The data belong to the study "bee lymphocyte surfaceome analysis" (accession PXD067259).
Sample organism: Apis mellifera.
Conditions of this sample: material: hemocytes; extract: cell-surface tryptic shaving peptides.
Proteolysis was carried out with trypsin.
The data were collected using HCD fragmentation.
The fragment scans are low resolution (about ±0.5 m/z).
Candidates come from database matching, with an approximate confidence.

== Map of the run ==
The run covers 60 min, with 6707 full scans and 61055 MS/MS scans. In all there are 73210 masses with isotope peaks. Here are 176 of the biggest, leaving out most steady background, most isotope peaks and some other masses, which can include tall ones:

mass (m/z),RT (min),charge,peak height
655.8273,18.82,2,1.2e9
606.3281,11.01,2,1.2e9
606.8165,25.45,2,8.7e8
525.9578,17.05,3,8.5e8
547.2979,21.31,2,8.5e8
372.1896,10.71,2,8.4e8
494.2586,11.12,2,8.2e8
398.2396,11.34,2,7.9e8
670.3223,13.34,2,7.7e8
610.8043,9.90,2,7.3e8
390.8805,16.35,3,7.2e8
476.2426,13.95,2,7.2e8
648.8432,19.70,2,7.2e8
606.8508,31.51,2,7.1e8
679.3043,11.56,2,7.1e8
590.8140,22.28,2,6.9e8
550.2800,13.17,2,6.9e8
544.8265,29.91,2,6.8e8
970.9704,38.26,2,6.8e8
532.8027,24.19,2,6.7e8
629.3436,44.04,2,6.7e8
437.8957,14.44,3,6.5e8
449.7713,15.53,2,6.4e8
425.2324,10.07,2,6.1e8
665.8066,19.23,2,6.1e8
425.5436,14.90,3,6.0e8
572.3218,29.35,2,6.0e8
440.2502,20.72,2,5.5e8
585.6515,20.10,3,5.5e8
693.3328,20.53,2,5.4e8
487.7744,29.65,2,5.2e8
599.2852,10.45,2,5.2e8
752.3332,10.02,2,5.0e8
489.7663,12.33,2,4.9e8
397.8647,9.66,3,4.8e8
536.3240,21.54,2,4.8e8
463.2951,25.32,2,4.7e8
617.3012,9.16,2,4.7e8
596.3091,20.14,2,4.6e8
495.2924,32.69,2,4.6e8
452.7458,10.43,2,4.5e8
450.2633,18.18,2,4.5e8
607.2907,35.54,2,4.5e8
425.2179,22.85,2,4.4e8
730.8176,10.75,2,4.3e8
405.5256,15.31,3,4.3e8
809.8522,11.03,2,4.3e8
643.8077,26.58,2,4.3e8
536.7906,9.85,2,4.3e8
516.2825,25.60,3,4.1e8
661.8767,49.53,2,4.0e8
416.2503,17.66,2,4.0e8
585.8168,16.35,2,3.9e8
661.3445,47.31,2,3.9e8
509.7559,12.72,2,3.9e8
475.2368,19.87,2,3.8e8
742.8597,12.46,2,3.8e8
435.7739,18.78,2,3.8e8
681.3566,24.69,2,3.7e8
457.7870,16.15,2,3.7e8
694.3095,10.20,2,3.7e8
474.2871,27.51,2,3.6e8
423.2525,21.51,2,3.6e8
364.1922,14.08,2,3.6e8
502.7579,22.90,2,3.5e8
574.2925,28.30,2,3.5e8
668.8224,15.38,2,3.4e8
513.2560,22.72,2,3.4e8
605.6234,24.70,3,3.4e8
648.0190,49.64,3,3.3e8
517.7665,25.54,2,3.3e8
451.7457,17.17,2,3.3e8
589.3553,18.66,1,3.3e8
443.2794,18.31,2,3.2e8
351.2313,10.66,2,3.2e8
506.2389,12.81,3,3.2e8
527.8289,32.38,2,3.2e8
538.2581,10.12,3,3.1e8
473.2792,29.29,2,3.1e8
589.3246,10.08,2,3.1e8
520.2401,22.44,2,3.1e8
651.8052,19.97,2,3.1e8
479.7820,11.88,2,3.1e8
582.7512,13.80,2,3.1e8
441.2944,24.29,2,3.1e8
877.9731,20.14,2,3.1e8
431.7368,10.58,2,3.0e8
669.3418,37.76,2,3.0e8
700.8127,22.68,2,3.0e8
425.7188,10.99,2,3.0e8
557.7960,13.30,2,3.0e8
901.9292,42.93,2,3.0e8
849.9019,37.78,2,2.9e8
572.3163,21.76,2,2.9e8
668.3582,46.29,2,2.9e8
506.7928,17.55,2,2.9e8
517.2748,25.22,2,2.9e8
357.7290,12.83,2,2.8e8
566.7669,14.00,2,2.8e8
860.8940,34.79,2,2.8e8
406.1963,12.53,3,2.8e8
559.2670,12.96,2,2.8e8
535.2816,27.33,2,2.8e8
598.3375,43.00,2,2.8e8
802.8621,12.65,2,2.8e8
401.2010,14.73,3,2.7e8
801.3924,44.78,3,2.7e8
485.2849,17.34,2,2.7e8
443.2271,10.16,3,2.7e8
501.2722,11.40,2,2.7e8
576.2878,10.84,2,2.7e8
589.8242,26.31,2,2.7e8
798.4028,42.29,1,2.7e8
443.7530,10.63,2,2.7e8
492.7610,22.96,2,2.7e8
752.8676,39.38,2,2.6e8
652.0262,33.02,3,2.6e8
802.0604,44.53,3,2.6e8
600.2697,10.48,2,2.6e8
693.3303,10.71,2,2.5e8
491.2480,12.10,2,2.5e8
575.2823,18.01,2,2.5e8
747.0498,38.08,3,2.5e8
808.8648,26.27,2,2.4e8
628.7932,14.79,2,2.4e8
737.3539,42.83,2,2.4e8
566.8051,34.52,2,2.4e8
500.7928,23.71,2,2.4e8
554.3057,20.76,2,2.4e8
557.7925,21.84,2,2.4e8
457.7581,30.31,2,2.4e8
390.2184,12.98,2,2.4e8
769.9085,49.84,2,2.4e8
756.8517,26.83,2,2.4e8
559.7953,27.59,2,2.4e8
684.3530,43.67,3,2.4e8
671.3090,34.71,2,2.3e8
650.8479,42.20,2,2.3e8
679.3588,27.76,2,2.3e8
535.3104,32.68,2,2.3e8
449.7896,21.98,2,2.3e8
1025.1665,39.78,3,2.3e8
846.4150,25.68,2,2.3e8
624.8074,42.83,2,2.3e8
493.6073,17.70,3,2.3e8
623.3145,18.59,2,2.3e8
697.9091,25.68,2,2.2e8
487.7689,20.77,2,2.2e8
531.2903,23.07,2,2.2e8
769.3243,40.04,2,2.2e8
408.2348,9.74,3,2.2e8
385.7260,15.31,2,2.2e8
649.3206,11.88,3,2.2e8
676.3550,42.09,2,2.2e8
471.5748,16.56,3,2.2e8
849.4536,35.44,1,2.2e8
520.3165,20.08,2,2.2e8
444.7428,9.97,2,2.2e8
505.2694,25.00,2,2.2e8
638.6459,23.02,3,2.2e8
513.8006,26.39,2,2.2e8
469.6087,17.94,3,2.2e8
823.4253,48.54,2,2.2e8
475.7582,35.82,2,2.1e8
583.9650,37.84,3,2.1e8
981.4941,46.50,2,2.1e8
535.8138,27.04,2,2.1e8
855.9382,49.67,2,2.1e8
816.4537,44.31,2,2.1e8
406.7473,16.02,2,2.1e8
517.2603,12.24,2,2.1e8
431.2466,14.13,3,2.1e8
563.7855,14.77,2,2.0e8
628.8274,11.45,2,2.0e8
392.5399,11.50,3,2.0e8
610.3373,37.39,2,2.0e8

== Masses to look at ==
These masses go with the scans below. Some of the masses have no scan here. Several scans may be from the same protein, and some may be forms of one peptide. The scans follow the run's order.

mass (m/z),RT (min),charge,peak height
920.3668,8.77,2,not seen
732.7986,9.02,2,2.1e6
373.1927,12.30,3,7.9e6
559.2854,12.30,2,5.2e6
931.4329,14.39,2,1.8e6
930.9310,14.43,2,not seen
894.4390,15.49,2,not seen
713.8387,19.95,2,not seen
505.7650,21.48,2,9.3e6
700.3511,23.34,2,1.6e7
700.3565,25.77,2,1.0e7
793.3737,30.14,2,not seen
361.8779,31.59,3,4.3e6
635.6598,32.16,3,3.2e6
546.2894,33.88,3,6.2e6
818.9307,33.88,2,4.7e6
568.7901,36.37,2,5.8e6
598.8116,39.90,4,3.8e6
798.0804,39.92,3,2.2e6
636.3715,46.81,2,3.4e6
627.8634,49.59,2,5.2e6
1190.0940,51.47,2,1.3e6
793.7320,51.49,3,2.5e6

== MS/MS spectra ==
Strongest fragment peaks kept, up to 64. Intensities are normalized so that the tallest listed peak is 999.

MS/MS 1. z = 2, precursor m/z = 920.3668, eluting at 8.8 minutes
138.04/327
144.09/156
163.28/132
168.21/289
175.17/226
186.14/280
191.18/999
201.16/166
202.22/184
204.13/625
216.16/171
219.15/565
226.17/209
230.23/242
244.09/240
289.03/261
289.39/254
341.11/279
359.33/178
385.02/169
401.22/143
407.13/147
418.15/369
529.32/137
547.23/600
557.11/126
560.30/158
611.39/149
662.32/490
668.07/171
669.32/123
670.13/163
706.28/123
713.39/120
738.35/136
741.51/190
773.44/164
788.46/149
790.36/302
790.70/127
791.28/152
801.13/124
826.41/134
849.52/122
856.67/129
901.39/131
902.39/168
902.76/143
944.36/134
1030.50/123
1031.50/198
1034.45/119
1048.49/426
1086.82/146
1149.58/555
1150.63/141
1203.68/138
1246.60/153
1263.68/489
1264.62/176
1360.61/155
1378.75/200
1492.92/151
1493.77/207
Proposed peptides: {"AFENDNTEEQDEENR": "high, 99%"}
Source protein: Ankyrin repeat domain-containing protein 12 isoform X1 (LOC414022, A0A7M7LN32)
Fragment ions: 175.17 is y1, 191.18 is a2, 201.16 is b2-H2O, 219.15 is b2, 289.03 is y2, 401.22 is y3-NH3, 418.15 is y3, 529.32 is y4-H2O, 547.23 is y4, 560.30 is b5-NH3, 662.32 is y5, 773.44 is y6-NH3, 790.36 is y6, 901.39 is y7-H2O, 902.39 is y7-NH3, 1030.50 is y8-H2O, 1031.50 is y8-NH3, 1048.49 is y8, 1149.58 is y9, 1150.63 is y9 iso1, 1246.60 is y10-NH3, 1263.68 is y10, 1264.62 is y10 iso1, 1360.61 is y11-H2O, 1378.75 is y11

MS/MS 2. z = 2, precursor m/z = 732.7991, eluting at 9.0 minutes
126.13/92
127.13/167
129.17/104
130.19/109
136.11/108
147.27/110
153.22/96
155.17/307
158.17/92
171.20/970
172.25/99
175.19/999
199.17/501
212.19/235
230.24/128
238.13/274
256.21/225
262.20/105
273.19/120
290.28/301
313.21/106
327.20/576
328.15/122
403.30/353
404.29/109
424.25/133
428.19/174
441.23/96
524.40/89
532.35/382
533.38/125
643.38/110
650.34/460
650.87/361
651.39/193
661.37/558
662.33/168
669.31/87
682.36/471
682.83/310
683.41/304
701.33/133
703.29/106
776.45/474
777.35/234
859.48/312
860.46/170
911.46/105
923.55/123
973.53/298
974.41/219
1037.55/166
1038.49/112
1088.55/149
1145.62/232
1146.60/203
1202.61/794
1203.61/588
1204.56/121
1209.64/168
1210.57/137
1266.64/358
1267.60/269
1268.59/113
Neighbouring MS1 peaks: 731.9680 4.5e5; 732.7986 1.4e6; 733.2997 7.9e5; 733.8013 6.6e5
Proposed peptides: {"TPGGDNM[+15.9949]DEEIDR": "high, 99%"}
Source protein: Splicing factor 3B subunit 2 (726336, A0A7M7FZ10)
Fragment ions: 158.17 is y1-NH3, 171.20 is a2, 175.19 is y1, 199.17 is b2, 238.13 is b3-H2O, 256.21 is b3, 273.19 is y2-NH3, 290.28 is y2, 313.21 is b4, 403.30 is y3, 404.29 is y3 iso1, 428.19 is b5, 532.35 is y4, 533.38 is y4 iso1, 643.38 is y5-H2O, 661.37 is y5, 662.33 is y5 iso1, 682.36 is y12++, 776.45 is y6, 777.35 is y6 iso1, 923.55 is y7, 1037.55 is y8, 1038.49 is y8 iso1, 1209.64 is y10, 1210.57 is y10 iso1, 1266.64 is y11, 1267.60 is y11 iso1

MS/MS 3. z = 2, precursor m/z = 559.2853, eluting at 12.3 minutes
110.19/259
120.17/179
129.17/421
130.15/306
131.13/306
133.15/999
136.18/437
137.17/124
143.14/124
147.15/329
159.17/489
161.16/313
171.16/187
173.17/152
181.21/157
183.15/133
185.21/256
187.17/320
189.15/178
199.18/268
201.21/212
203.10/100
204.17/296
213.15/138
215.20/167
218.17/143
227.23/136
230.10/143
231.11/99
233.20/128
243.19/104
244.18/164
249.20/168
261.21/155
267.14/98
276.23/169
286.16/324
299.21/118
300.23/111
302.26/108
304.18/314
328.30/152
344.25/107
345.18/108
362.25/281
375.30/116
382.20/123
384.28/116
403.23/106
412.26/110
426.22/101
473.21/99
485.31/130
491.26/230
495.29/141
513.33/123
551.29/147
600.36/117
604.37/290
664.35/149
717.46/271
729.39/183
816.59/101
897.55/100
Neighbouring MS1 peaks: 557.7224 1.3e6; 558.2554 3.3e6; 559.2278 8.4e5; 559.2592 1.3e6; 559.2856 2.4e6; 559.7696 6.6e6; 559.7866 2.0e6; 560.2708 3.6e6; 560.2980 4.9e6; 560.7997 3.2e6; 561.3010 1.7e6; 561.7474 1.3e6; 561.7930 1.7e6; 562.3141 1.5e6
Proposed peptides: {"SAASHLGEFAK": "high, 99%"}
Source protein: Protein phosphatase PP2A regulatory subunit A (726088, A0A7M7GPT1)
Fragment ions: 110.19 is Imm-H, 120.17 is Imm-F, 129.17 is y1-H2O, 131.13 is a2, 147.15 is y1, 159.17 is b2, 218.17 is y2, 230.10 is b3, 276.23 is y5++, 299.21 is b4-H2O, 551.29 is y5, 664.35 is y6

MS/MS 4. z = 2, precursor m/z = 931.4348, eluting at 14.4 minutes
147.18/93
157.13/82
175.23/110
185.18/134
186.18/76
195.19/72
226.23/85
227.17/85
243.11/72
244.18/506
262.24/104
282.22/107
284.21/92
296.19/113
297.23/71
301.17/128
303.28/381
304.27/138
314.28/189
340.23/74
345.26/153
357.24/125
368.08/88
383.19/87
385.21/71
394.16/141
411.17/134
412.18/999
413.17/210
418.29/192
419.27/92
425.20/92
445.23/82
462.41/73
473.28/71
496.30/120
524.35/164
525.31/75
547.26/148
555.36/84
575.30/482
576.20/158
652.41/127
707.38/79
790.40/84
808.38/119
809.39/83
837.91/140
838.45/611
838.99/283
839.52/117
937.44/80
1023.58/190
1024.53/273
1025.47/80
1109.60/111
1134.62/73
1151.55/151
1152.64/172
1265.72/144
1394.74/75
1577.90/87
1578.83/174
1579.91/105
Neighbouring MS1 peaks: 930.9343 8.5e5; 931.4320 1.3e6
Proposed peptides: {"VSPPSELQSQTSSDDAGR via the M+1 peak": "fairly high, 95%"}
Source protein: Splicing factor 3B subunit 2 (726336, A0A7M7FZ10)
Fragment ions: 157.13 is y1-H2O, 175.23 is y1, 284.21 is b3, 303.28 is y3, 418.29 is y4, 707.38 is y7, 790.40 is y8-H2O, 808.38 is y8, 837.91 is y16++, 838.45 is b8, 1023.58 is y10, 1134.62 is y11-NH3, 1151.55 is y11, 1577.90 is y15

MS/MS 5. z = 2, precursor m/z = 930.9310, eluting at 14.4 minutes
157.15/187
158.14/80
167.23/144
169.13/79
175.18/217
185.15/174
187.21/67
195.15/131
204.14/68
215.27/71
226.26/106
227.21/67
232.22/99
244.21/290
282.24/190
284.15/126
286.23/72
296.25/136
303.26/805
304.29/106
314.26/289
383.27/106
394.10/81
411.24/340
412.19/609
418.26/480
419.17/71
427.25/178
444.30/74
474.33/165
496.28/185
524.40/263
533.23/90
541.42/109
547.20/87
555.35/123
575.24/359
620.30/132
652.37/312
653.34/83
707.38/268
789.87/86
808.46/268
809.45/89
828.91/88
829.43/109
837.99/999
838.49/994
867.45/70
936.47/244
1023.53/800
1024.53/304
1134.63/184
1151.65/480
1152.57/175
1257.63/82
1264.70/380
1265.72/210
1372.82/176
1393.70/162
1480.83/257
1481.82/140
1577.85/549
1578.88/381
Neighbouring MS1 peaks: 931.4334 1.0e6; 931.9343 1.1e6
Proposed peptides: {"VSPPSELQSQTSSDDAGR": "high, 99%"}
Source protein: Splicing factor 3B subunit 2 (726336, A0A7M7FZ10)
Fragment ions: 157.15 is y1-H2O, 169.13 is b2-H2O, 175.18 is y1, 187.21 is b2, 215.27 is y2-NH3, 232.22 is y2, 284.15 is b3, 286.23 is y3-NH3, 303.26 is y3, 418.26 is y4, 419.17 is y4 iso1, 533.23 is y5, 620.30 is y6, 707.38 is y7, 808.46 is y8, 809.45 is y8 iso1, 828.91 is y16-H2O++, 837.99 is y16++, 838.49 is b8, 936.47 is y9, 1023.53 is y10, 1024.53 is y10 iso1, 1134.63 is y11-NH3, 1151.65 is y11, 1152.57 is y11 iso1, 1264.70 is y12, 1265.72 is y12 iso1, 1393.70 is y13, 1480.83 is y14, 1481.82 is y14 iso1, 1577.85 is y15, 1578.88 is y15 iso1

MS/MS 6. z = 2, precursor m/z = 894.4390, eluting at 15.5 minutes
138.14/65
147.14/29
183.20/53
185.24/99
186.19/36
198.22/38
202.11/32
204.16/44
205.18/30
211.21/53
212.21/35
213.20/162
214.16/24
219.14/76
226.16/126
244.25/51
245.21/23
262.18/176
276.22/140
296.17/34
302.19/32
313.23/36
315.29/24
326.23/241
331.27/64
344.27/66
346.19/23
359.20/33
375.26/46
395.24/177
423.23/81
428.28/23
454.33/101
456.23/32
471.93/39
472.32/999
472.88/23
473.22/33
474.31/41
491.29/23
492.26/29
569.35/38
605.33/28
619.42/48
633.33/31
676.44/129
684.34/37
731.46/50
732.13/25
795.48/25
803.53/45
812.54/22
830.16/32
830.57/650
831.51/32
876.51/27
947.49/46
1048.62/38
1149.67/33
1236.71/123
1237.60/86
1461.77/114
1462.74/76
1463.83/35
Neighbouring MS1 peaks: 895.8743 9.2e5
Proposed peptides: {"IVIPQ[+0.9840]STTSEQEQGNR": "low, 55%"}
Source protein: Ankyrin repeat domain-containing protein 12 isoform X1 (LOC414022, A0A7M7LN32), if the peptide is right
Fragment ions: 185.24 is a2, 213.20 is b2, 326.23 is b3, 346.19 is y3, 395.24 is a4, 423.23 is b4, 456.23 is y4-H2O, 474.31 is y4, 731.46 is y6, 732.13 is y13++, 947.49 is y8, 1048.62 is y9, 1149.67 is y10, 1236.71 is y11, 1237.60 is y11 iso1

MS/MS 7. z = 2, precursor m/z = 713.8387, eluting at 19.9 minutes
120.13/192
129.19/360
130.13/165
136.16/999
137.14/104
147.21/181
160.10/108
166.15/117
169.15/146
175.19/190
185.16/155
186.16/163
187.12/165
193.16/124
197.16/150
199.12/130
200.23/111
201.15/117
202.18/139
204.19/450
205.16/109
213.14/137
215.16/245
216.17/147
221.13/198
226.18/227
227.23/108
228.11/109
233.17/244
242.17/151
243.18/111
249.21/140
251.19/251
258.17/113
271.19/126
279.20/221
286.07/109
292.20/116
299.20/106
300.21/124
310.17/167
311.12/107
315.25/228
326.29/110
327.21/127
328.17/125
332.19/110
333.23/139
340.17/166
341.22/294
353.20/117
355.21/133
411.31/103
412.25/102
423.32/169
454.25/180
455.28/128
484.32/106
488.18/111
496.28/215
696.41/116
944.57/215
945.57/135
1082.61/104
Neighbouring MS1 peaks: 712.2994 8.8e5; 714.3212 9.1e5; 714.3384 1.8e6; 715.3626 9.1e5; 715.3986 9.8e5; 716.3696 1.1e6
Proposed peptides: {"MTIHGDLYYEGK": "high, 99%"}
Source protein: Splicing factor 3B subunit 2 (726336, A0A7M7FZ10)
Fragment ions: 129.19 is y1-H2O, 136.16 is Imm-Y, 147.21 is y1, 186.16 is y2-H2O, 187.12 is y2-NH3, 204.19 is y2, 215.16 is b2-H2O, 233.17 is b2, 315.25 is y3-H2O, 333.23 is y3, 496.28 is y4, 944.57 is y8, 945.57 is y8 iso1

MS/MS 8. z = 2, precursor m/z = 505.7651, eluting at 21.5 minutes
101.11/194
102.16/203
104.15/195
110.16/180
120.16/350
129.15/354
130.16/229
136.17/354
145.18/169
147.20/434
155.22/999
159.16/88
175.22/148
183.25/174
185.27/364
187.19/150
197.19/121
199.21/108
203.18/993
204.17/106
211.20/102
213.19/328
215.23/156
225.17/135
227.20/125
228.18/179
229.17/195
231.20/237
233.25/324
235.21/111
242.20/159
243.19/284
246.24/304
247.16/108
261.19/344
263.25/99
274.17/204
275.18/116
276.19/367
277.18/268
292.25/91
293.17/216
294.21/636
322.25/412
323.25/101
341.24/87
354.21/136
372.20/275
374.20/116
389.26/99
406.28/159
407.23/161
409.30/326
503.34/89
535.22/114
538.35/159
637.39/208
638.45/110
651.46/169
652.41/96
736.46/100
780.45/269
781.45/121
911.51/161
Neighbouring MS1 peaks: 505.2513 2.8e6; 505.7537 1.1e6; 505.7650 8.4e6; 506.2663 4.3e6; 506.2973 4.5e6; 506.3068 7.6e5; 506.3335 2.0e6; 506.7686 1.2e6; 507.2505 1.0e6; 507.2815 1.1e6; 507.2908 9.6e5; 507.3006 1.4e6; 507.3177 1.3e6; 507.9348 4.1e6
Proposed peptides: {"VMEIEYVK": "high, 99%"}
Source protein: Protein phosphatase PP2A regulatory subunit A (726088, A0A7M7GPT1)
Fragment ions: 104.15 is Imm-M, 129.15 is y1-H2O, 136.17 is Imm-Y, 147.20 is y1, 203.18 is a2, 213.19 is b2-H2O, 228.18 is y2-H2O, 229.17 is y2-NH3, 231.20 is b2, 246.24 is y2, 409.30 is y3, 538.35 is y4, 651.46 is y5, 780.45 is y6, 781.45 is y6 iso1, 911.51 is y7

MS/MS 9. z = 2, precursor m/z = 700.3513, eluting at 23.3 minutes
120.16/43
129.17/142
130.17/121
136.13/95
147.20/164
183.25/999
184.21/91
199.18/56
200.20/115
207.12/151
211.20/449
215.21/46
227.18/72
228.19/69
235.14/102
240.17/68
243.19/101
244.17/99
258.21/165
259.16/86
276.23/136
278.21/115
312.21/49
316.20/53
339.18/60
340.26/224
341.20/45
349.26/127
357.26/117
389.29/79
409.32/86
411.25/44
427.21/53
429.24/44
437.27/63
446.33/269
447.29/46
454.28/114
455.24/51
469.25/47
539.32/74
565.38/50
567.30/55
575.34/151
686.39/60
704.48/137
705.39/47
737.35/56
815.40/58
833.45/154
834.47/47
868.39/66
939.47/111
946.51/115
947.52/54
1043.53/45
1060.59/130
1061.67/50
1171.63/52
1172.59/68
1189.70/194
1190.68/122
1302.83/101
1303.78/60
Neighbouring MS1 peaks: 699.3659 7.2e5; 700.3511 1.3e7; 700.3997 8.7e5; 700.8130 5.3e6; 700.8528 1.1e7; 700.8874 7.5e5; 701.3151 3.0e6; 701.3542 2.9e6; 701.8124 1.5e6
Proposed peptides: {"PLENLEEEGLEK": "high, 99%"}
Source protein: 26S proteasome non-ATPase regulatory subunit 6 (552319, A0A7M7GXV2)
Fragment ions: 129.17 is y1-H2O, 147.20 is y1, 183.25 is a2, 211.20 is b2, 258.21 is y2-H2O, 276.23 is y2, 312.21 is a3, 340.26 is b3, 389.29 is y3, 429.24 is y4-NH3, 437.27 is b4-NH3, 446.33 is y4, 447.29 is y4 iso1, 454.28 is b4, 539.32 is a5, 567.30 is b5, 575.34 is y5, 686.39 is y6-H2O, 704.48 is y6, 705.39 is y6 iso1, 815.40 is y7-H2O, 833.45 is y7, 834.47 is y7 iso1, 946.51 is y8, 947.52 is y8 iso1, 1043.53 is y9-NH3, 1060.59 is y9, 1061.67 is y9 iso1, 1171.63 is y10-H2O, 1172.59 is y10-NH3, 1189.70 is y10, 1190.68 is y10 iso1, 1302.83 is y11, 1303.78 is y11 iso1

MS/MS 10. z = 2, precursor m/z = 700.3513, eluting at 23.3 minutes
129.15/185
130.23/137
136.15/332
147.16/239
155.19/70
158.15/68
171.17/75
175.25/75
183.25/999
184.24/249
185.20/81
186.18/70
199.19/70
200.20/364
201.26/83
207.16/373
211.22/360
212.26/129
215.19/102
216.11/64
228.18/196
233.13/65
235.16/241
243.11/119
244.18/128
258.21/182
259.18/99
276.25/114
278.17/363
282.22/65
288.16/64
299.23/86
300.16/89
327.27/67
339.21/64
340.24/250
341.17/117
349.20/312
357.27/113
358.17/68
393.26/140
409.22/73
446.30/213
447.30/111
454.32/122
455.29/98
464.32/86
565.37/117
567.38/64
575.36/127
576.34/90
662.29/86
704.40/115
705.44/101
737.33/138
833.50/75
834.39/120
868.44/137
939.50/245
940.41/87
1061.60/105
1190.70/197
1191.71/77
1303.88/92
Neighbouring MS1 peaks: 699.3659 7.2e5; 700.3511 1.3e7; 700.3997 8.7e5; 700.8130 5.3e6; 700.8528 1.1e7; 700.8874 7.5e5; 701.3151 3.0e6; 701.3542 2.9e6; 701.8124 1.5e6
The same precursor as scan 9 and at about the same time. Shared peaks include that scan's b4, b5, y1, y2, y4, y5, y6 and y7.
Proposed peptides: {"PLENLEEEGLEK": "high, 99%"}
Source protein: 26S proteasome non-ATPase regulatory subunit 6 (552319, A0A7M7GXV2)
Fragment ions: 129.15 is y1-H2O, 147.16 is y1, 183.25 is a2, 211.22 is b2, 258.21 is y2-H2O, 276.25 is y2, 340.24 is b3, 446.30 is y4, 454.32 is b4, 567.38 is b5, 575.36 is y5, 704.40 is y6, 833.50 is y7

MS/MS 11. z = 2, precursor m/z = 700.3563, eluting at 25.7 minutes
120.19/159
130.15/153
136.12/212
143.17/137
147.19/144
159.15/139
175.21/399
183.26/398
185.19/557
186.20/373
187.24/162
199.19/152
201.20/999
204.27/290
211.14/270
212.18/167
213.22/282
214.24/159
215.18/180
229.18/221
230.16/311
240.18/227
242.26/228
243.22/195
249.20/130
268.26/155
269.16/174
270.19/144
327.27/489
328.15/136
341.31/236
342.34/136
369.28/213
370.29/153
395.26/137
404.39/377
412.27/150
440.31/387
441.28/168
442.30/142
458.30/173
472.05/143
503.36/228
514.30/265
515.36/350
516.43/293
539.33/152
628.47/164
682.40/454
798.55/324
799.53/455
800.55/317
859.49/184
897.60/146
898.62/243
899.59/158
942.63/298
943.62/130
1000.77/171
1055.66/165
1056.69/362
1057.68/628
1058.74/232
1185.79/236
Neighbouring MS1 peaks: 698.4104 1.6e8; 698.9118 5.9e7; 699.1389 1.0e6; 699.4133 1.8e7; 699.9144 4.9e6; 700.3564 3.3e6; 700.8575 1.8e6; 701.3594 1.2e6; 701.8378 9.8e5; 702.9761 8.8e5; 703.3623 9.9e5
Proposed peptides: {"EVGGDPNDIVSLGK": "high, 99%"}
Source protein: Splicing factor 3B subunit 2 (726336, A0A7M7FZ10)
Fragment ions: 130.15 is y1-NH3, 147.19 is y1, 201.20 is a2, 204.27 is y2, 211.14 is b2-H2O, 229.18 is b2, 268.26 is b3-H2O, 404.39 is y4, 440.31 is b5-H2O, 458.30 is b5, 472.05 is y9++, 503.36 is y5, 897.60 is b9, 942.63 is y9, 943.62 is y9 iso1, 1057.68 is y10, 1058.74 is y10 iso1

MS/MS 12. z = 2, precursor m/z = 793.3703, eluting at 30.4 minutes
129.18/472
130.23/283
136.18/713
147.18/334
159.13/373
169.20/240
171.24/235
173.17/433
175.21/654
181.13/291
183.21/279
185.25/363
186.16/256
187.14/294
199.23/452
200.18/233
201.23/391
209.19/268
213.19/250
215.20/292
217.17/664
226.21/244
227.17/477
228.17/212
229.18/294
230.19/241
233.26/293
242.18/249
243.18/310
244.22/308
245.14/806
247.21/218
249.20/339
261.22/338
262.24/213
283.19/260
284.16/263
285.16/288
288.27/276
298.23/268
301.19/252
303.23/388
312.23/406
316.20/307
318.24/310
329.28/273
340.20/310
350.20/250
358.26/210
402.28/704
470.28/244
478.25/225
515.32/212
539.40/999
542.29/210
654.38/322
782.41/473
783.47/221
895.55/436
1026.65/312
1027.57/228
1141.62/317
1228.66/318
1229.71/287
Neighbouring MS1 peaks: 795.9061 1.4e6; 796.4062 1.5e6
Proposed peptides: {"EDLSDMLQDHVQR": "high, 99%"}
Source protein: Splicing factor 3B subunit 2 (726336, A0A7M7FZ10)
Fragment ions: 175.21 is y1, 217.17 is a2, 227.17 is b2-H2O, 245.14 is b2, 285.16 is y2-H2O, 303.23 is y2, 340.20 is b3-H2O, 358.26 is b3, 402.28 is y3, 539.40 is y4, 542.29 is b5-H2O, 654.38 is y5, 782.41 is y6, 783.47 is y6 iso1, 895.55 is y7, 1026.65 is y8, 1027.57 is y8 iso1, 1141.62 is y9, 1228.66 is y10, 1229.71 is y10 iso1

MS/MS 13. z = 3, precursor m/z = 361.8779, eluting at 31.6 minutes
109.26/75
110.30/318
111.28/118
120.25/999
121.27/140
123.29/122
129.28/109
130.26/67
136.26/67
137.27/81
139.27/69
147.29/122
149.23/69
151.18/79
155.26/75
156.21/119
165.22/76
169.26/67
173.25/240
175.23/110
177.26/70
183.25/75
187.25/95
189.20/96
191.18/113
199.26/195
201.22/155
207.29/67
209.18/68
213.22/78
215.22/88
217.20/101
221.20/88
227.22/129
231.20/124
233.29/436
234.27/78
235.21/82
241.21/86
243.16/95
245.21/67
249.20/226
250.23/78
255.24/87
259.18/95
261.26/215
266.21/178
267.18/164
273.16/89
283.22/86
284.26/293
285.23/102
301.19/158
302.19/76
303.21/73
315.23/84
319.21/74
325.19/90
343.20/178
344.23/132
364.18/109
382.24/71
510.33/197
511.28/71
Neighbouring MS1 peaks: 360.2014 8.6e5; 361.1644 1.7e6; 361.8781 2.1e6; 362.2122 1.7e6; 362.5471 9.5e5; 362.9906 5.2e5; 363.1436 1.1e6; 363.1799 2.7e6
Proposed peptides: {"FLLSLPEHK": "low, 50%"}
Source protein: 26S proteasome non-ATPase regulatory subunit 6 (552319, A0A7M7GXV2), if the peptide is right
Fragment ions: 110.30 is Imm-H, 120.25 is Imm-F, 147.29 is y1, 231.20 is b4++, 233.29 is a2, 261.26 is b2, 284.26 is y2, 510.33 is y4, 511.28 is y4 iso1

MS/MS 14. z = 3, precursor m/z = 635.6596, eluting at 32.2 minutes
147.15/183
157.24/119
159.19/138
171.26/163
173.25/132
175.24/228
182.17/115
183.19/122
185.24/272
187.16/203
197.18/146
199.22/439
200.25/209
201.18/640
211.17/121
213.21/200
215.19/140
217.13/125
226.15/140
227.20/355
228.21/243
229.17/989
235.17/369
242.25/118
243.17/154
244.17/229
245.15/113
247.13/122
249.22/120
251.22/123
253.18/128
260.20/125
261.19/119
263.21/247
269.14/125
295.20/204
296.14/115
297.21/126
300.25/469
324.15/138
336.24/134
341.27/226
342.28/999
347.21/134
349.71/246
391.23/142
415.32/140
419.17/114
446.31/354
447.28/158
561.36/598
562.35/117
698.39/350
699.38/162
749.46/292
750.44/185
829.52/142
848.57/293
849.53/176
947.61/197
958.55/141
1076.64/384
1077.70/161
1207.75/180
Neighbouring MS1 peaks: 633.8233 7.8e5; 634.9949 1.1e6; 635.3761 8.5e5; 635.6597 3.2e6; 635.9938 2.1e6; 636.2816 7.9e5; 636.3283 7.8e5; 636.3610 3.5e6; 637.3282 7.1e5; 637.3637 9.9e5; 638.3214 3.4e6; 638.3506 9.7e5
Proposed peptides: {"[-17.0265]-QLVGRPDVVEMHDVTAR": "high, 99%"}
Source protein: Splicing factor 3B subunit 2 (726336, A0A7M7FZ10)
Fragment ions: 175.24 is y1, 197.18 is a2, 229.17 is y2-NH3, 269.14 is b5++, 324.15 is b3, 347.21 is y3, 349.71 is y6++, 415.32 is y7++, 446.31 is y4, 561.36 is y5, 562.35 is y5 iso1, 698.39 is y6, 699.38 is y6 iso1, 749.46 is b7, 750.44 is b7 iso1, 829.52 is y7, 848.57 is b8, 849.53 is b8 iso1, 947.61 is b9, 958.55 is y8, 1076.64 is b10, 1077.70 is b10 iso1, 1207.75 is b11

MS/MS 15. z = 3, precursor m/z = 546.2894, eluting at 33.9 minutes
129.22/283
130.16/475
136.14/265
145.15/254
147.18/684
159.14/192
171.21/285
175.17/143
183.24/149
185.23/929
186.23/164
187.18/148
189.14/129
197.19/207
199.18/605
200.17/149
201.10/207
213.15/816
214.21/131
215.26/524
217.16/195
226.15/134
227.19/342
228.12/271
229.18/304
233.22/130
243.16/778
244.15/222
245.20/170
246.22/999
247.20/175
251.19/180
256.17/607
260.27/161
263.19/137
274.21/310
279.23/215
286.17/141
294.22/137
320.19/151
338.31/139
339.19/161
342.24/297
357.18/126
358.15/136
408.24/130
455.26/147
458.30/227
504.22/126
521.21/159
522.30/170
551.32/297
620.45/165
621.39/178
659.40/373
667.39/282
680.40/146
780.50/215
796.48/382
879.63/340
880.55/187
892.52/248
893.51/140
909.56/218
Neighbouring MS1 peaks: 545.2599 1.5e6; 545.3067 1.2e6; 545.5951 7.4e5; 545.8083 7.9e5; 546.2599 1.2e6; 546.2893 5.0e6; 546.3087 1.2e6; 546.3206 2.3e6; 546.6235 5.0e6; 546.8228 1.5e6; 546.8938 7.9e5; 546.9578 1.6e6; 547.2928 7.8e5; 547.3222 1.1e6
Proposed peptides: {"GSEILEVLHSNPDVK": "high, 99%"}
Source protein: 26S proteasome non-ATPase regulatory subunit 6 (552319, A0A7M7GXV2)
Fragment ions: 130.16 is y1-NH3, 145.15 is b2, 147.18 is y1, 246.22 is y2, 256.17 is b3-H2O, 274.21 is b3, 455.26 is y8++, 458.30 is y4, 659.40 is y6, 796.48 is y7, 892.52 is y8-NH3, 893.51 is y8-NH3 iso1, 909.56 is y8

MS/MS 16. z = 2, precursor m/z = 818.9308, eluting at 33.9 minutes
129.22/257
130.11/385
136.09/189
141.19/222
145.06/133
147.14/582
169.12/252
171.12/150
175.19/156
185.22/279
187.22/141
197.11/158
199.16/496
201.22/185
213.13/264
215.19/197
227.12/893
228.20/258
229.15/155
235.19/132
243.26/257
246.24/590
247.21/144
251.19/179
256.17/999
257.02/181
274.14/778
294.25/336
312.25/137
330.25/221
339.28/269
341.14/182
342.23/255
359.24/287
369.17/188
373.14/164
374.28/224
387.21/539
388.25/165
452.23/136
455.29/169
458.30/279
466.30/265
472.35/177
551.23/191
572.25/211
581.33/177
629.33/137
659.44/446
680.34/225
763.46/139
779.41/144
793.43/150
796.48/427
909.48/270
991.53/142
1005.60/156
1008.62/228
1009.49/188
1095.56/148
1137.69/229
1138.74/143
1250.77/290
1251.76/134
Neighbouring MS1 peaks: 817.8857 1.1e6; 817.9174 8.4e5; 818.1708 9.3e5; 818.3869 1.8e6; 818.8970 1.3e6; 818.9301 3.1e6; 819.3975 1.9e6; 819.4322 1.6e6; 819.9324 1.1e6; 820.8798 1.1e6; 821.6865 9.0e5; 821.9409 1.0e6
Same neutral mass as scan 15, at another charge and at about the same time. Recurring here: that scan's b3, y1, y2, y4, y6, y7, y8 and y8++.
Proposed peptides: {"GSEILEVLHSNPDVK": "high, 99%"}
Source protein: 26S proteasome non-ATPase regulatory subunit 6 (552319, A0A7M7GXV2)
Fragment ions: 129.22 is y1-H2O, 130.11 is y1-NH3, 145.06 is b2, 147.14 is y1, 246.24 is y2, 256.17 is b3-H2O, 274.14 is b3, 359.24 is a4, 369.17 is b4-H2O, 387.21 is b4, 388.25 is b4 iso1, 455.29 is y8++, 458.30 is y4, 472.35 is a5, 572.25 is y5, 629.33 is b6, 659.44 is y6, 779.41 is y7-NH3, 796.48 is y7, 909.48 is y8, 991.53 is y9-NH3, 1008.62 is y9, 1137.69 is y10, 1138.74 is y10 iso1, 1250.77 is y11, 1251.76 is y11 iso1

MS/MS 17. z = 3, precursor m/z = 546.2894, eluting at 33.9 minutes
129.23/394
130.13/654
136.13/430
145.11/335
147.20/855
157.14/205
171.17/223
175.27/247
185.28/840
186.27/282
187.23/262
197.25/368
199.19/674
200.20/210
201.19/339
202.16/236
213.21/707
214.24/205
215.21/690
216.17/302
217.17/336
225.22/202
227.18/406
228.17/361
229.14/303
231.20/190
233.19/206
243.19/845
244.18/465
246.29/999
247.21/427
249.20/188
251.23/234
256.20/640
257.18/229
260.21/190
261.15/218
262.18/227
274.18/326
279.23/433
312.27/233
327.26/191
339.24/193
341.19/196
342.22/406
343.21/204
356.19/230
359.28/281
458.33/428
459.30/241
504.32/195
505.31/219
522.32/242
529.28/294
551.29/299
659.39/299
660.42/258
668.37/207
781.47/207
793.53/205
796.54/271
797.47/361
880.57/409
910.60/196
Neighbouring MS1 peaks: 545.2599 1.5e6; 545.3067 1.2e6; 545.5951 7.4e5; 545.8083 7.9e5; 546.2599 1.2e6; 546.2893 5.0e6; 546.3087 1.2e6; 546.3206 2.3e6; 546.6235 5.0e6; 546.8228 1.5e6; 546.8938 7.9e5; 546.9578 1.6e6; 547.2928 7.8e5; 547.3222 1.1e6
The same precursor as scan 15 and at about the same time. Shared peaks include that scan's b2, b3, y1, y2, y4, y6 and y7.
Proposed peptides: {"GSEILEVLHSNPDVK": "high, 99%"}
Source protein: 26S proteasome non-ATPase regulatory subunit 6 (552319, A0A7M7GXV2)
Fragment ions: 145.11 is b2, 147.20 is y1, 246.29 is y2, 256.20 is b3-H2O, 274.18 is b3, 359.28 is a4, 458.33 is y4, 659.39 is y6, 796.54 is y7

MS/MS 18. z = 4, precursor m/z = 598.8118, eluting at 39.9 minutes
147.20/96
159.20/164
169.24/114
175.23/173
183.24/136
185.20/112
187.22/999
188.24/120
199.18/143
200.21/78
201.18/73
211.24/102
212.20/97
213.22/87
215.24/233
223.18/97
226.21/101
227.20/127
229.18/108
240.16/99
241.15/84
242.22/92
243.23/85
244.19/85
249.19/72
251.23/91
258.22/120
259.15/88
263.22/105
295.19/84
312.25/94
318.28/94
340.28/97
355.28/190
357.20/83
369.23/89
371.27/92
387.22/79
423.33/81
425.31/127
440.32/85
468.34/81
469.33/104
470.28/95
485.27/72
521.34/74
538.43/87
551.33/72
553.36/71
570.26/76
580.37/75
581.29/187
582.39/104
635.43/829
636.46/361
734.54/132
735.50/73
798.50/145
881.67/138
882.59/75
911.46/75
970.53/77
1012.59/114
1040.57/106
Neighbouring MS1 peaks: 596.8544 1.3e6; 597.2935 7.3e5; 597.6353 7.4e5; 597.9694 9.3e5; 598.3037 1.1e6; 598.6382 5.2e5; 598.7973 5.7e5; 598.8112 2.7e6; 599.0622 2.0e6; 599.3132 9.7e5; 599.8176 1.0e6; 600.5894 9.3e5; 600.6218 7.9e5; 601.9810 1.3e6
Proposed peptides: {"TIAAQHSSTDLEEQFVPLIHR": "high, 99%"}
Source protein: Protein phosphatase PP2A regulatory subunit A (726088, A0A7M7GPT1)
Fragment ions: 175.23 is y1, 187.22 is a2, 215.24 is b2, 258.22 is a3, 312.25 is y2, 318.28 is y5++, 355.28 is b7++, 425.31 is y3, 468.34 is b5-NH3, 485.27 is b5, 521.34 is y4-NH3, 538.43 is y4, 635.43 is y5, 636.46 is y5 iso1, 734.54 is y6, 735.50 is y6 iso1, 881.67 is y7, 882.59 is y7 iso1, 1012.59 is b10

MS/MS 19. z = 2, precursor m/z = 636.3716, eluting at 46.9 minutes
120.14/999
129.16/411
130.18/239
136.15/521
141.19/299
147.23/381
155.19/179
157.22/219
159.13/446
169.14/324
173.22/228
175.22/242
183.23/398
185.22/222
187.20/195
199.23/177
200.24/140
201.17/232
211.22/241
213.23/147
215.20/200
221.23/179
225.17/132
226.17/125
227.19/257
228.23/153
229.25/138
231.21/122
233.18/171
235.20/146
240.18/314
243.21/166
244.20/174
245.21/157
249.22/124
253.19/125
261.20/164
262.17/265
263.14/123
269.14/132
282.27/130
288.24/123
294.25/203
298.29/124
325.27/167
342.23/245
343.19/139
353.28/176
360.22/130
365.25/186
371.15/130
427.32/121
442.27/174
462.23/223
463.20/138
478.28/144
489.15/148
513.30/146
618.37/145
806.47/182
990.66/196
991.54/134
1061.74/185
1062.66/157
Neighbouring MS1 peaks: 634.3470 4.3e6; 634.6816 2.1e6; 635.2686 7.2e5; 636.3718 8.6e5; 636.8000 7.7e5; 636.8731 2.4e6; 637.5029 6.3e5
Proposed peptides: {"LPAALEQALAFK": "high, 99%"}
Source protein: Splicing factor 3B subunit 2 (726336, A0A7M7FZ10)
Fragment ions: 120.14 is Imm-F, 129.16 is y1-H2O, 147.23 is y1, 183.23 is a2, 211.22 is b2, 282.27 is b3, 294.25 is y2, 325.27 is a4, 353.28 is b4, 365.25 is y3, 478.28 is y4, 806.47 is y7, 990.66 is y9, 991.54 is y9 iso1, 1061.74 is y10, 1062.66 is y10 iso1

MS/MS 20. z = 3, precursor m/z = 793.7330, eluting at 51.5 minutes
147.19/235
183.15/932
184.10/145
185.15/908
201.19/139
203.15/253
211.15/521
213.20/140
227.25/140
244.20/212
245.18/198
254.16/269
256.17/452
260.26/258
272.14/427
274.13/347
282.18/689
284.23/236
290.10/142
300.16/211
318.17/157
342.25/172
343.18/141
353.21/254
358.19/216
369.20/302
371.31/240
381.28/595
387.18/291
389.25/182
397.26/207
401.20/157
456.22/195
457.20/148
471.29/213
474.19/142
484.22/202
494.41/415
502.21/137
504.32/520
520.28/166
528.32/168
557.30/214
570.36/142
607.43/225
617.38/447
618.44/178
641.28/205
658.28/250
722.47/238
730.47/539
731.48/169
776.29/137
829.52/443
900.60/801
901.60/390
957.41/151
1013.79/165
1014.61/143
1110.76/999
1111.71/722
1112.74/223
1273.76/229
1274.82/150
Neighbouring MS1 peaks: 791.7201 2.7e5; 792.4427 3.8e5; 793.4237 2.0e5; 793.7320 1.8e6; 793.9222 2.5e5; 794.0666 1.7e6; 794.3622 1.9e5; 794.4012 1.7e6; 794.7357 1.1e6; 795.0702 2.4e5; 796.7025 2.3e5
Proposed peptides: {"[+42.0106]-AASDSTTDDSLYPIAVLIDELK": "high, 99%"}
Source protein: Protein phosphatase PP2A regulatory subunit A (726088, A0A7M7GPT1)
Fragment ions: 147.19 is y1, 185.15 is b2, 244.20 is a3, 254.16 is b3-H2O, 260.26 is y2, 272.14 is b3, 369.20 is b4-H2O, 371.31 is y3-H2O, 387.18 is b4, 389.25 is y3, 456.22 is b5-H2O, 474.19 is b5, 504.32 is y4, 557.30 is b6-H2O, 617.38 is y5, 618.44 is y5 iso1, 658.28 is b7-H2O, 730.47 is y6, 731.48 is y6 iso1, 829.52 is y7, 900.60 is y8, 901.60 is y8 iso1, 1013.79 is y9, 1110.76 is y10, 1111.71 is y10 iso1, 1273.76 is y11, 1274.82 is y11 iso1

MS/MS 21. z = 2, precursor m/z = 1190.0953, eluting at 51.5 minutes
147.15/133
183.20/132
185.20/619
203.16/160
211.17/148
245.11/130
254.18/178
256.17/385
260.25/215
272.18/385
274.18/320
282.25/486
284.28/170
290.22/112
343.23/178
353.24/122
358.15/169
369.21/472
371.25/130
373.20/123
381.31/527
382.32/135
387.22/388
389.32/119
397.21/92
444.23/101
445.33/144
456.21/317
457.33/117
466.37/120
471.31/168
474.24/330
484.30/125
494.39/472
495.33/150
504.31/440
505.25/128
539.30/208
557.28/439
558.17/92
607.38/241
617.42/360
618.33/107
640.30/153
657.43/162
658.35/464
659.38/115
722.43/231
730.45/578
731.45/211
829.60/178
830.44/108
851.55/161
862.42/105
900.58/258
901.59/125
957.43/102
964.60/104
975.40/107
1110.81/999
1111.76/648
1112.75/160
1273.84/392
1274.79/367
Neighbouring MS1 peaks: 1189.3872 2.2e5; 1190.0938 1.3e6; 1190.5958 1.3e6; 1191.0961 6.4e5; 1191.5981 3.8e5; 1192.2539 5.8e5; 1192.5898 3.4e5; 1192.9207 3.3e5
The same neutral mass as scan 20, in a different charge state and at about the same time. The peaks in common include scan 20's y3, y4, y5, y6, y7, y8, y10 and y11.
Proposed peptides: {"[+42.0106]-AASDSTTDDSLYPIAVLIDELK": "high, 99%"}
Source protein: Protein phosphatase PP2A regulatory subunit A (726088, A0A7M7GPT1)
Fragment ions: 147.15 is y1, 185.20 is b2, 254.18 is b3-H2O, 260.25 is y2, 272.18 is b3, 369.21 is b4-H2O, 371.25 is y3-H2O, 387.22 is b4, 389.32 is y3, 456.21 is b5-H2O, 457.33 is b5-H2O iso1, 474.24 is b5, 504.31 is y4, 505.25 is y4 iso1, 557.28 is b6-H2O, 558.17 is b6-H2O iso1, 617.42 is y5, 618.33 is y5 iso1, 658.35 is b7-H2O, 659.38 is b7-H2O iso1, 730.45 is y6, 731.45 is y6 iso1, 829.60 is y7, 830.44 is y7 iso1, 900.58 is y8, 901.59 is y8 iso1, 975.40 is b10-H2O, 1110.81 is y10, 1111.76 is y10 iso1, 1273.84 is y11, 1274.79 is y11 iso1

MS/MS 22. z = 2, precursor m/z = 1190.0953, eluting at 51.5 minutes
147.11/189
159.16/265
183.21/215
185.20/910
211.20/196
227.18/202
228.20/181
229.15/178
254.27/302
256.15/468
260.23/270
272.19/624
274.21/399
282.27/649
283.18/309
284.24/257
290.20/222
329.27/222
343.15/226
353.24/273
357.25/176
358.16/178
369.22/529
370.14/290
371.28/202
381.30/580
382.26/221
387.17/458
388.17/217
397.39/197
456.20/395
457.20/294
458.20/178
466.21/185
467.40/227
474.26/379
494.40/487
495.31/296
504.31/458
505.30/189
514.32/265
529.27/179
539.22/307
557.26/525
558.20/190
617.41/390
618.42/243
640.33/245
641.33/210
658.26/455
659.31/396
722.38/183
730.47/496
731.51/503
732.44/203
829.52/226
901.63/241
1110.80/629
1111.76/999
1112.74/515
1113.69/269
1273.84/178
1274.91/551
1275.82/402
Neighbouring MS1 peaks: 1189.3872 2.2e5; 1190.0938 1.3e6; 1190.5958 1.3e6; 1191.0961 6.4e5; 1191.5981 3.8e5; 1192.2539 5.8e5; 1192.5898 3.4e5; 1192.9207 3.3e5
Same precursor as scan 21 and at about the same time. Shared peaks include that scan's y1, y2, y4, y5, y6, y7, y10 and y11.
Proposed peptides: {"[+42.0106]-AASDSTTDDSLYPIAVLIDELK": "high, 99%"}
Source protein: Protein phosphatase PP2A regulatory subunit A (726088, A0A7M7GPT1)
Fragment ions: 147.11 is y1, 185.20 is b2, 260.23 is y2, 272.19 is b3, 369.22 is b4-H2O, 387.17 is b4, 456.20 is b5-H2O, 474.26 is b5, 504.31 is y4, 505.30 is y4 iso1, 557.26 is b6-H2O, 558.20 is b6-H2O iso1, 617.41 is y5, 658.26 is b7-H2O, 730.47 is y6, 829.52 is y7, 1110.80 is y10, 1273.84 is y11

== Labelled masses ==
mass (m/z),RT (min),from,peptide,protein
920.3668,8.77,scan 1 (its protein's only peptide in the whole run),AFENDNTEEQDEENR,Ankyrin repeat domain-containing protein 12 isoform X1 (A0A7M7LN32) (rests on one peptide)
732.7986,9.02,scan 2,TPGGDNM[+15.9949]DEEIDR,Splicing factor 3B subunit 2 (A0A7M7FZ10)
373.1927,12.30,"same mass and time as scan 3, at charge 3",SAASHLGEFAK,Protein phosphatase PP2A regulatory subunit A (A0A7M7GPT1)
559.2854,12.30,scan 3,SAASHLGEFAK,Protein phosphatase PP2A regulatory subunit A (A0A7M7GPT1)
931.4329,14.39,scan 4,VSPPSELQSQTSSDDAGR via the M+1 peak,Splicing factor 3B subunit 2 (A0A7M7FZ10)
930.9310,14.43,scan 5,VSPPSELQSQTSSDDAGR,Splicing factor 3B subunit 2 (A0A7M7FZ10)
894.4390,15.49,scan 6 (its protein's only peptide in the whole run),IVIPQ[+0.9840]STTSEQEQGNR (uncertain),"Ankyrin repeat domain-containing protein 12 isoform X1 (A0A7M7LN32), if the peptide is right (rests on one peptide)"
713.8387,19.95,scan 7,MTIHGDLYYEGK,Splicing factor 3B subunit 2 (A0A7M7FZ10)
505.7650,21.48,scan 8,VMEIEYVK,Protein phosphatase PP2A regulatory subunit A (A0A7M7GPT1)
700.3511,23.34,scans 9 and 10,PLENLEEEGLEK,26S proteasome non-ATPase regulatory subunit 6 (A0A7M7GXV2)
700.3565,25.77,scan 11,EVGGDPNDIVSLGK,Splicing factor 3B subunit 2 (A0A7M7FZ10)
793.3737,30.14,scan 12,EDLSDMLQDHVQR,Splicing factor 3B subunit 2 (A0A7M7FZ10)
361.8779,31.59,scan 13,FLLSLPEHK (only a guess),"26S proteasome non-ATPase regulatory subunit 6 (A0A7M7GXV2), if the peptide is right"
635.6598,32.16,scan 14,[-17.0265]-QLVGRPDVVEMHDVTAR,Splicing factor 3B subunit 2 (A0A7M7FZ10)
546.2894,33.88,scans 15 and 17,GSEILEVLHSNPDVK,26S proteasome non-ATPase regulatory subunit 6 (A0A7M7GXV2)
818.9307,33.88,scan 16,GSEILEVLHSNPDVK,26S proteasome non-ATPase regulatory subunit 6 (A0A7M7GXV2)
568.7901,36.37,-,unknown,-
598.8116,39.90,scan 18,TIAAQHSSTDLEEQFVPLIHR,Protein phosphatase PP2A regulatory subunit A (A0A7M7GPT1)
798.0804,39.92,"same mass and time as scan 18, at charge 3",TIAAQHSSTDLEEQFVPLIHR,Protein phosphatase PP2A regulatory subunit A (A0A7M7GPT1)
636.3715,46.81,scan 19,LPAALEQALAFK,Splicing factor 3B subunit 2 (A0A7M7FZ10)
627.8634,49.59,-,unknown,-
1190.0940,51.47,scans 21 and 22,[+42.0106]-AASDSTTDDSLYPIAVLIDELK,Protein phosphatase PP2A regulatory subunit A (A0A7M7GPT1)
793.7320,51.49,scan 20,[+42.0106]-AASDSTTDDSLYPIAVLIDELK,Protein phosphatase PP2A regulatory subunit A (A0A7M7GPT1)

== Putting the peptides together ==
- Scans 2, 4, 5, 7, 11, 12, 14 and 19: 7 peptides of Splicing factor 3B subunit 2 (726336, A0A7M7FZ10). These scans cover residues 41-58, 67-78, 84-97, 276-292, 393-404, 501-513 and 692-704 of its 728 residues.
- Scans 3, 8, 18, 20, 21 and 22: 4 peptides of Protein phosphatase PP2A regulatory subunit A (726088, A0A7M7GPT1). These scans cover residues 2-23, 116-136 and 186-204 of its 590 residues.
- Scans 9, 10, 15, 16 and 17: 2 peptides of 26S proteasome non-ATPase regulatory subunit 6 (552319, A0A7M7GXV2). These scans cover residues 2-13 and 243-257 of its 389 residues. Scan 13 may belong here too.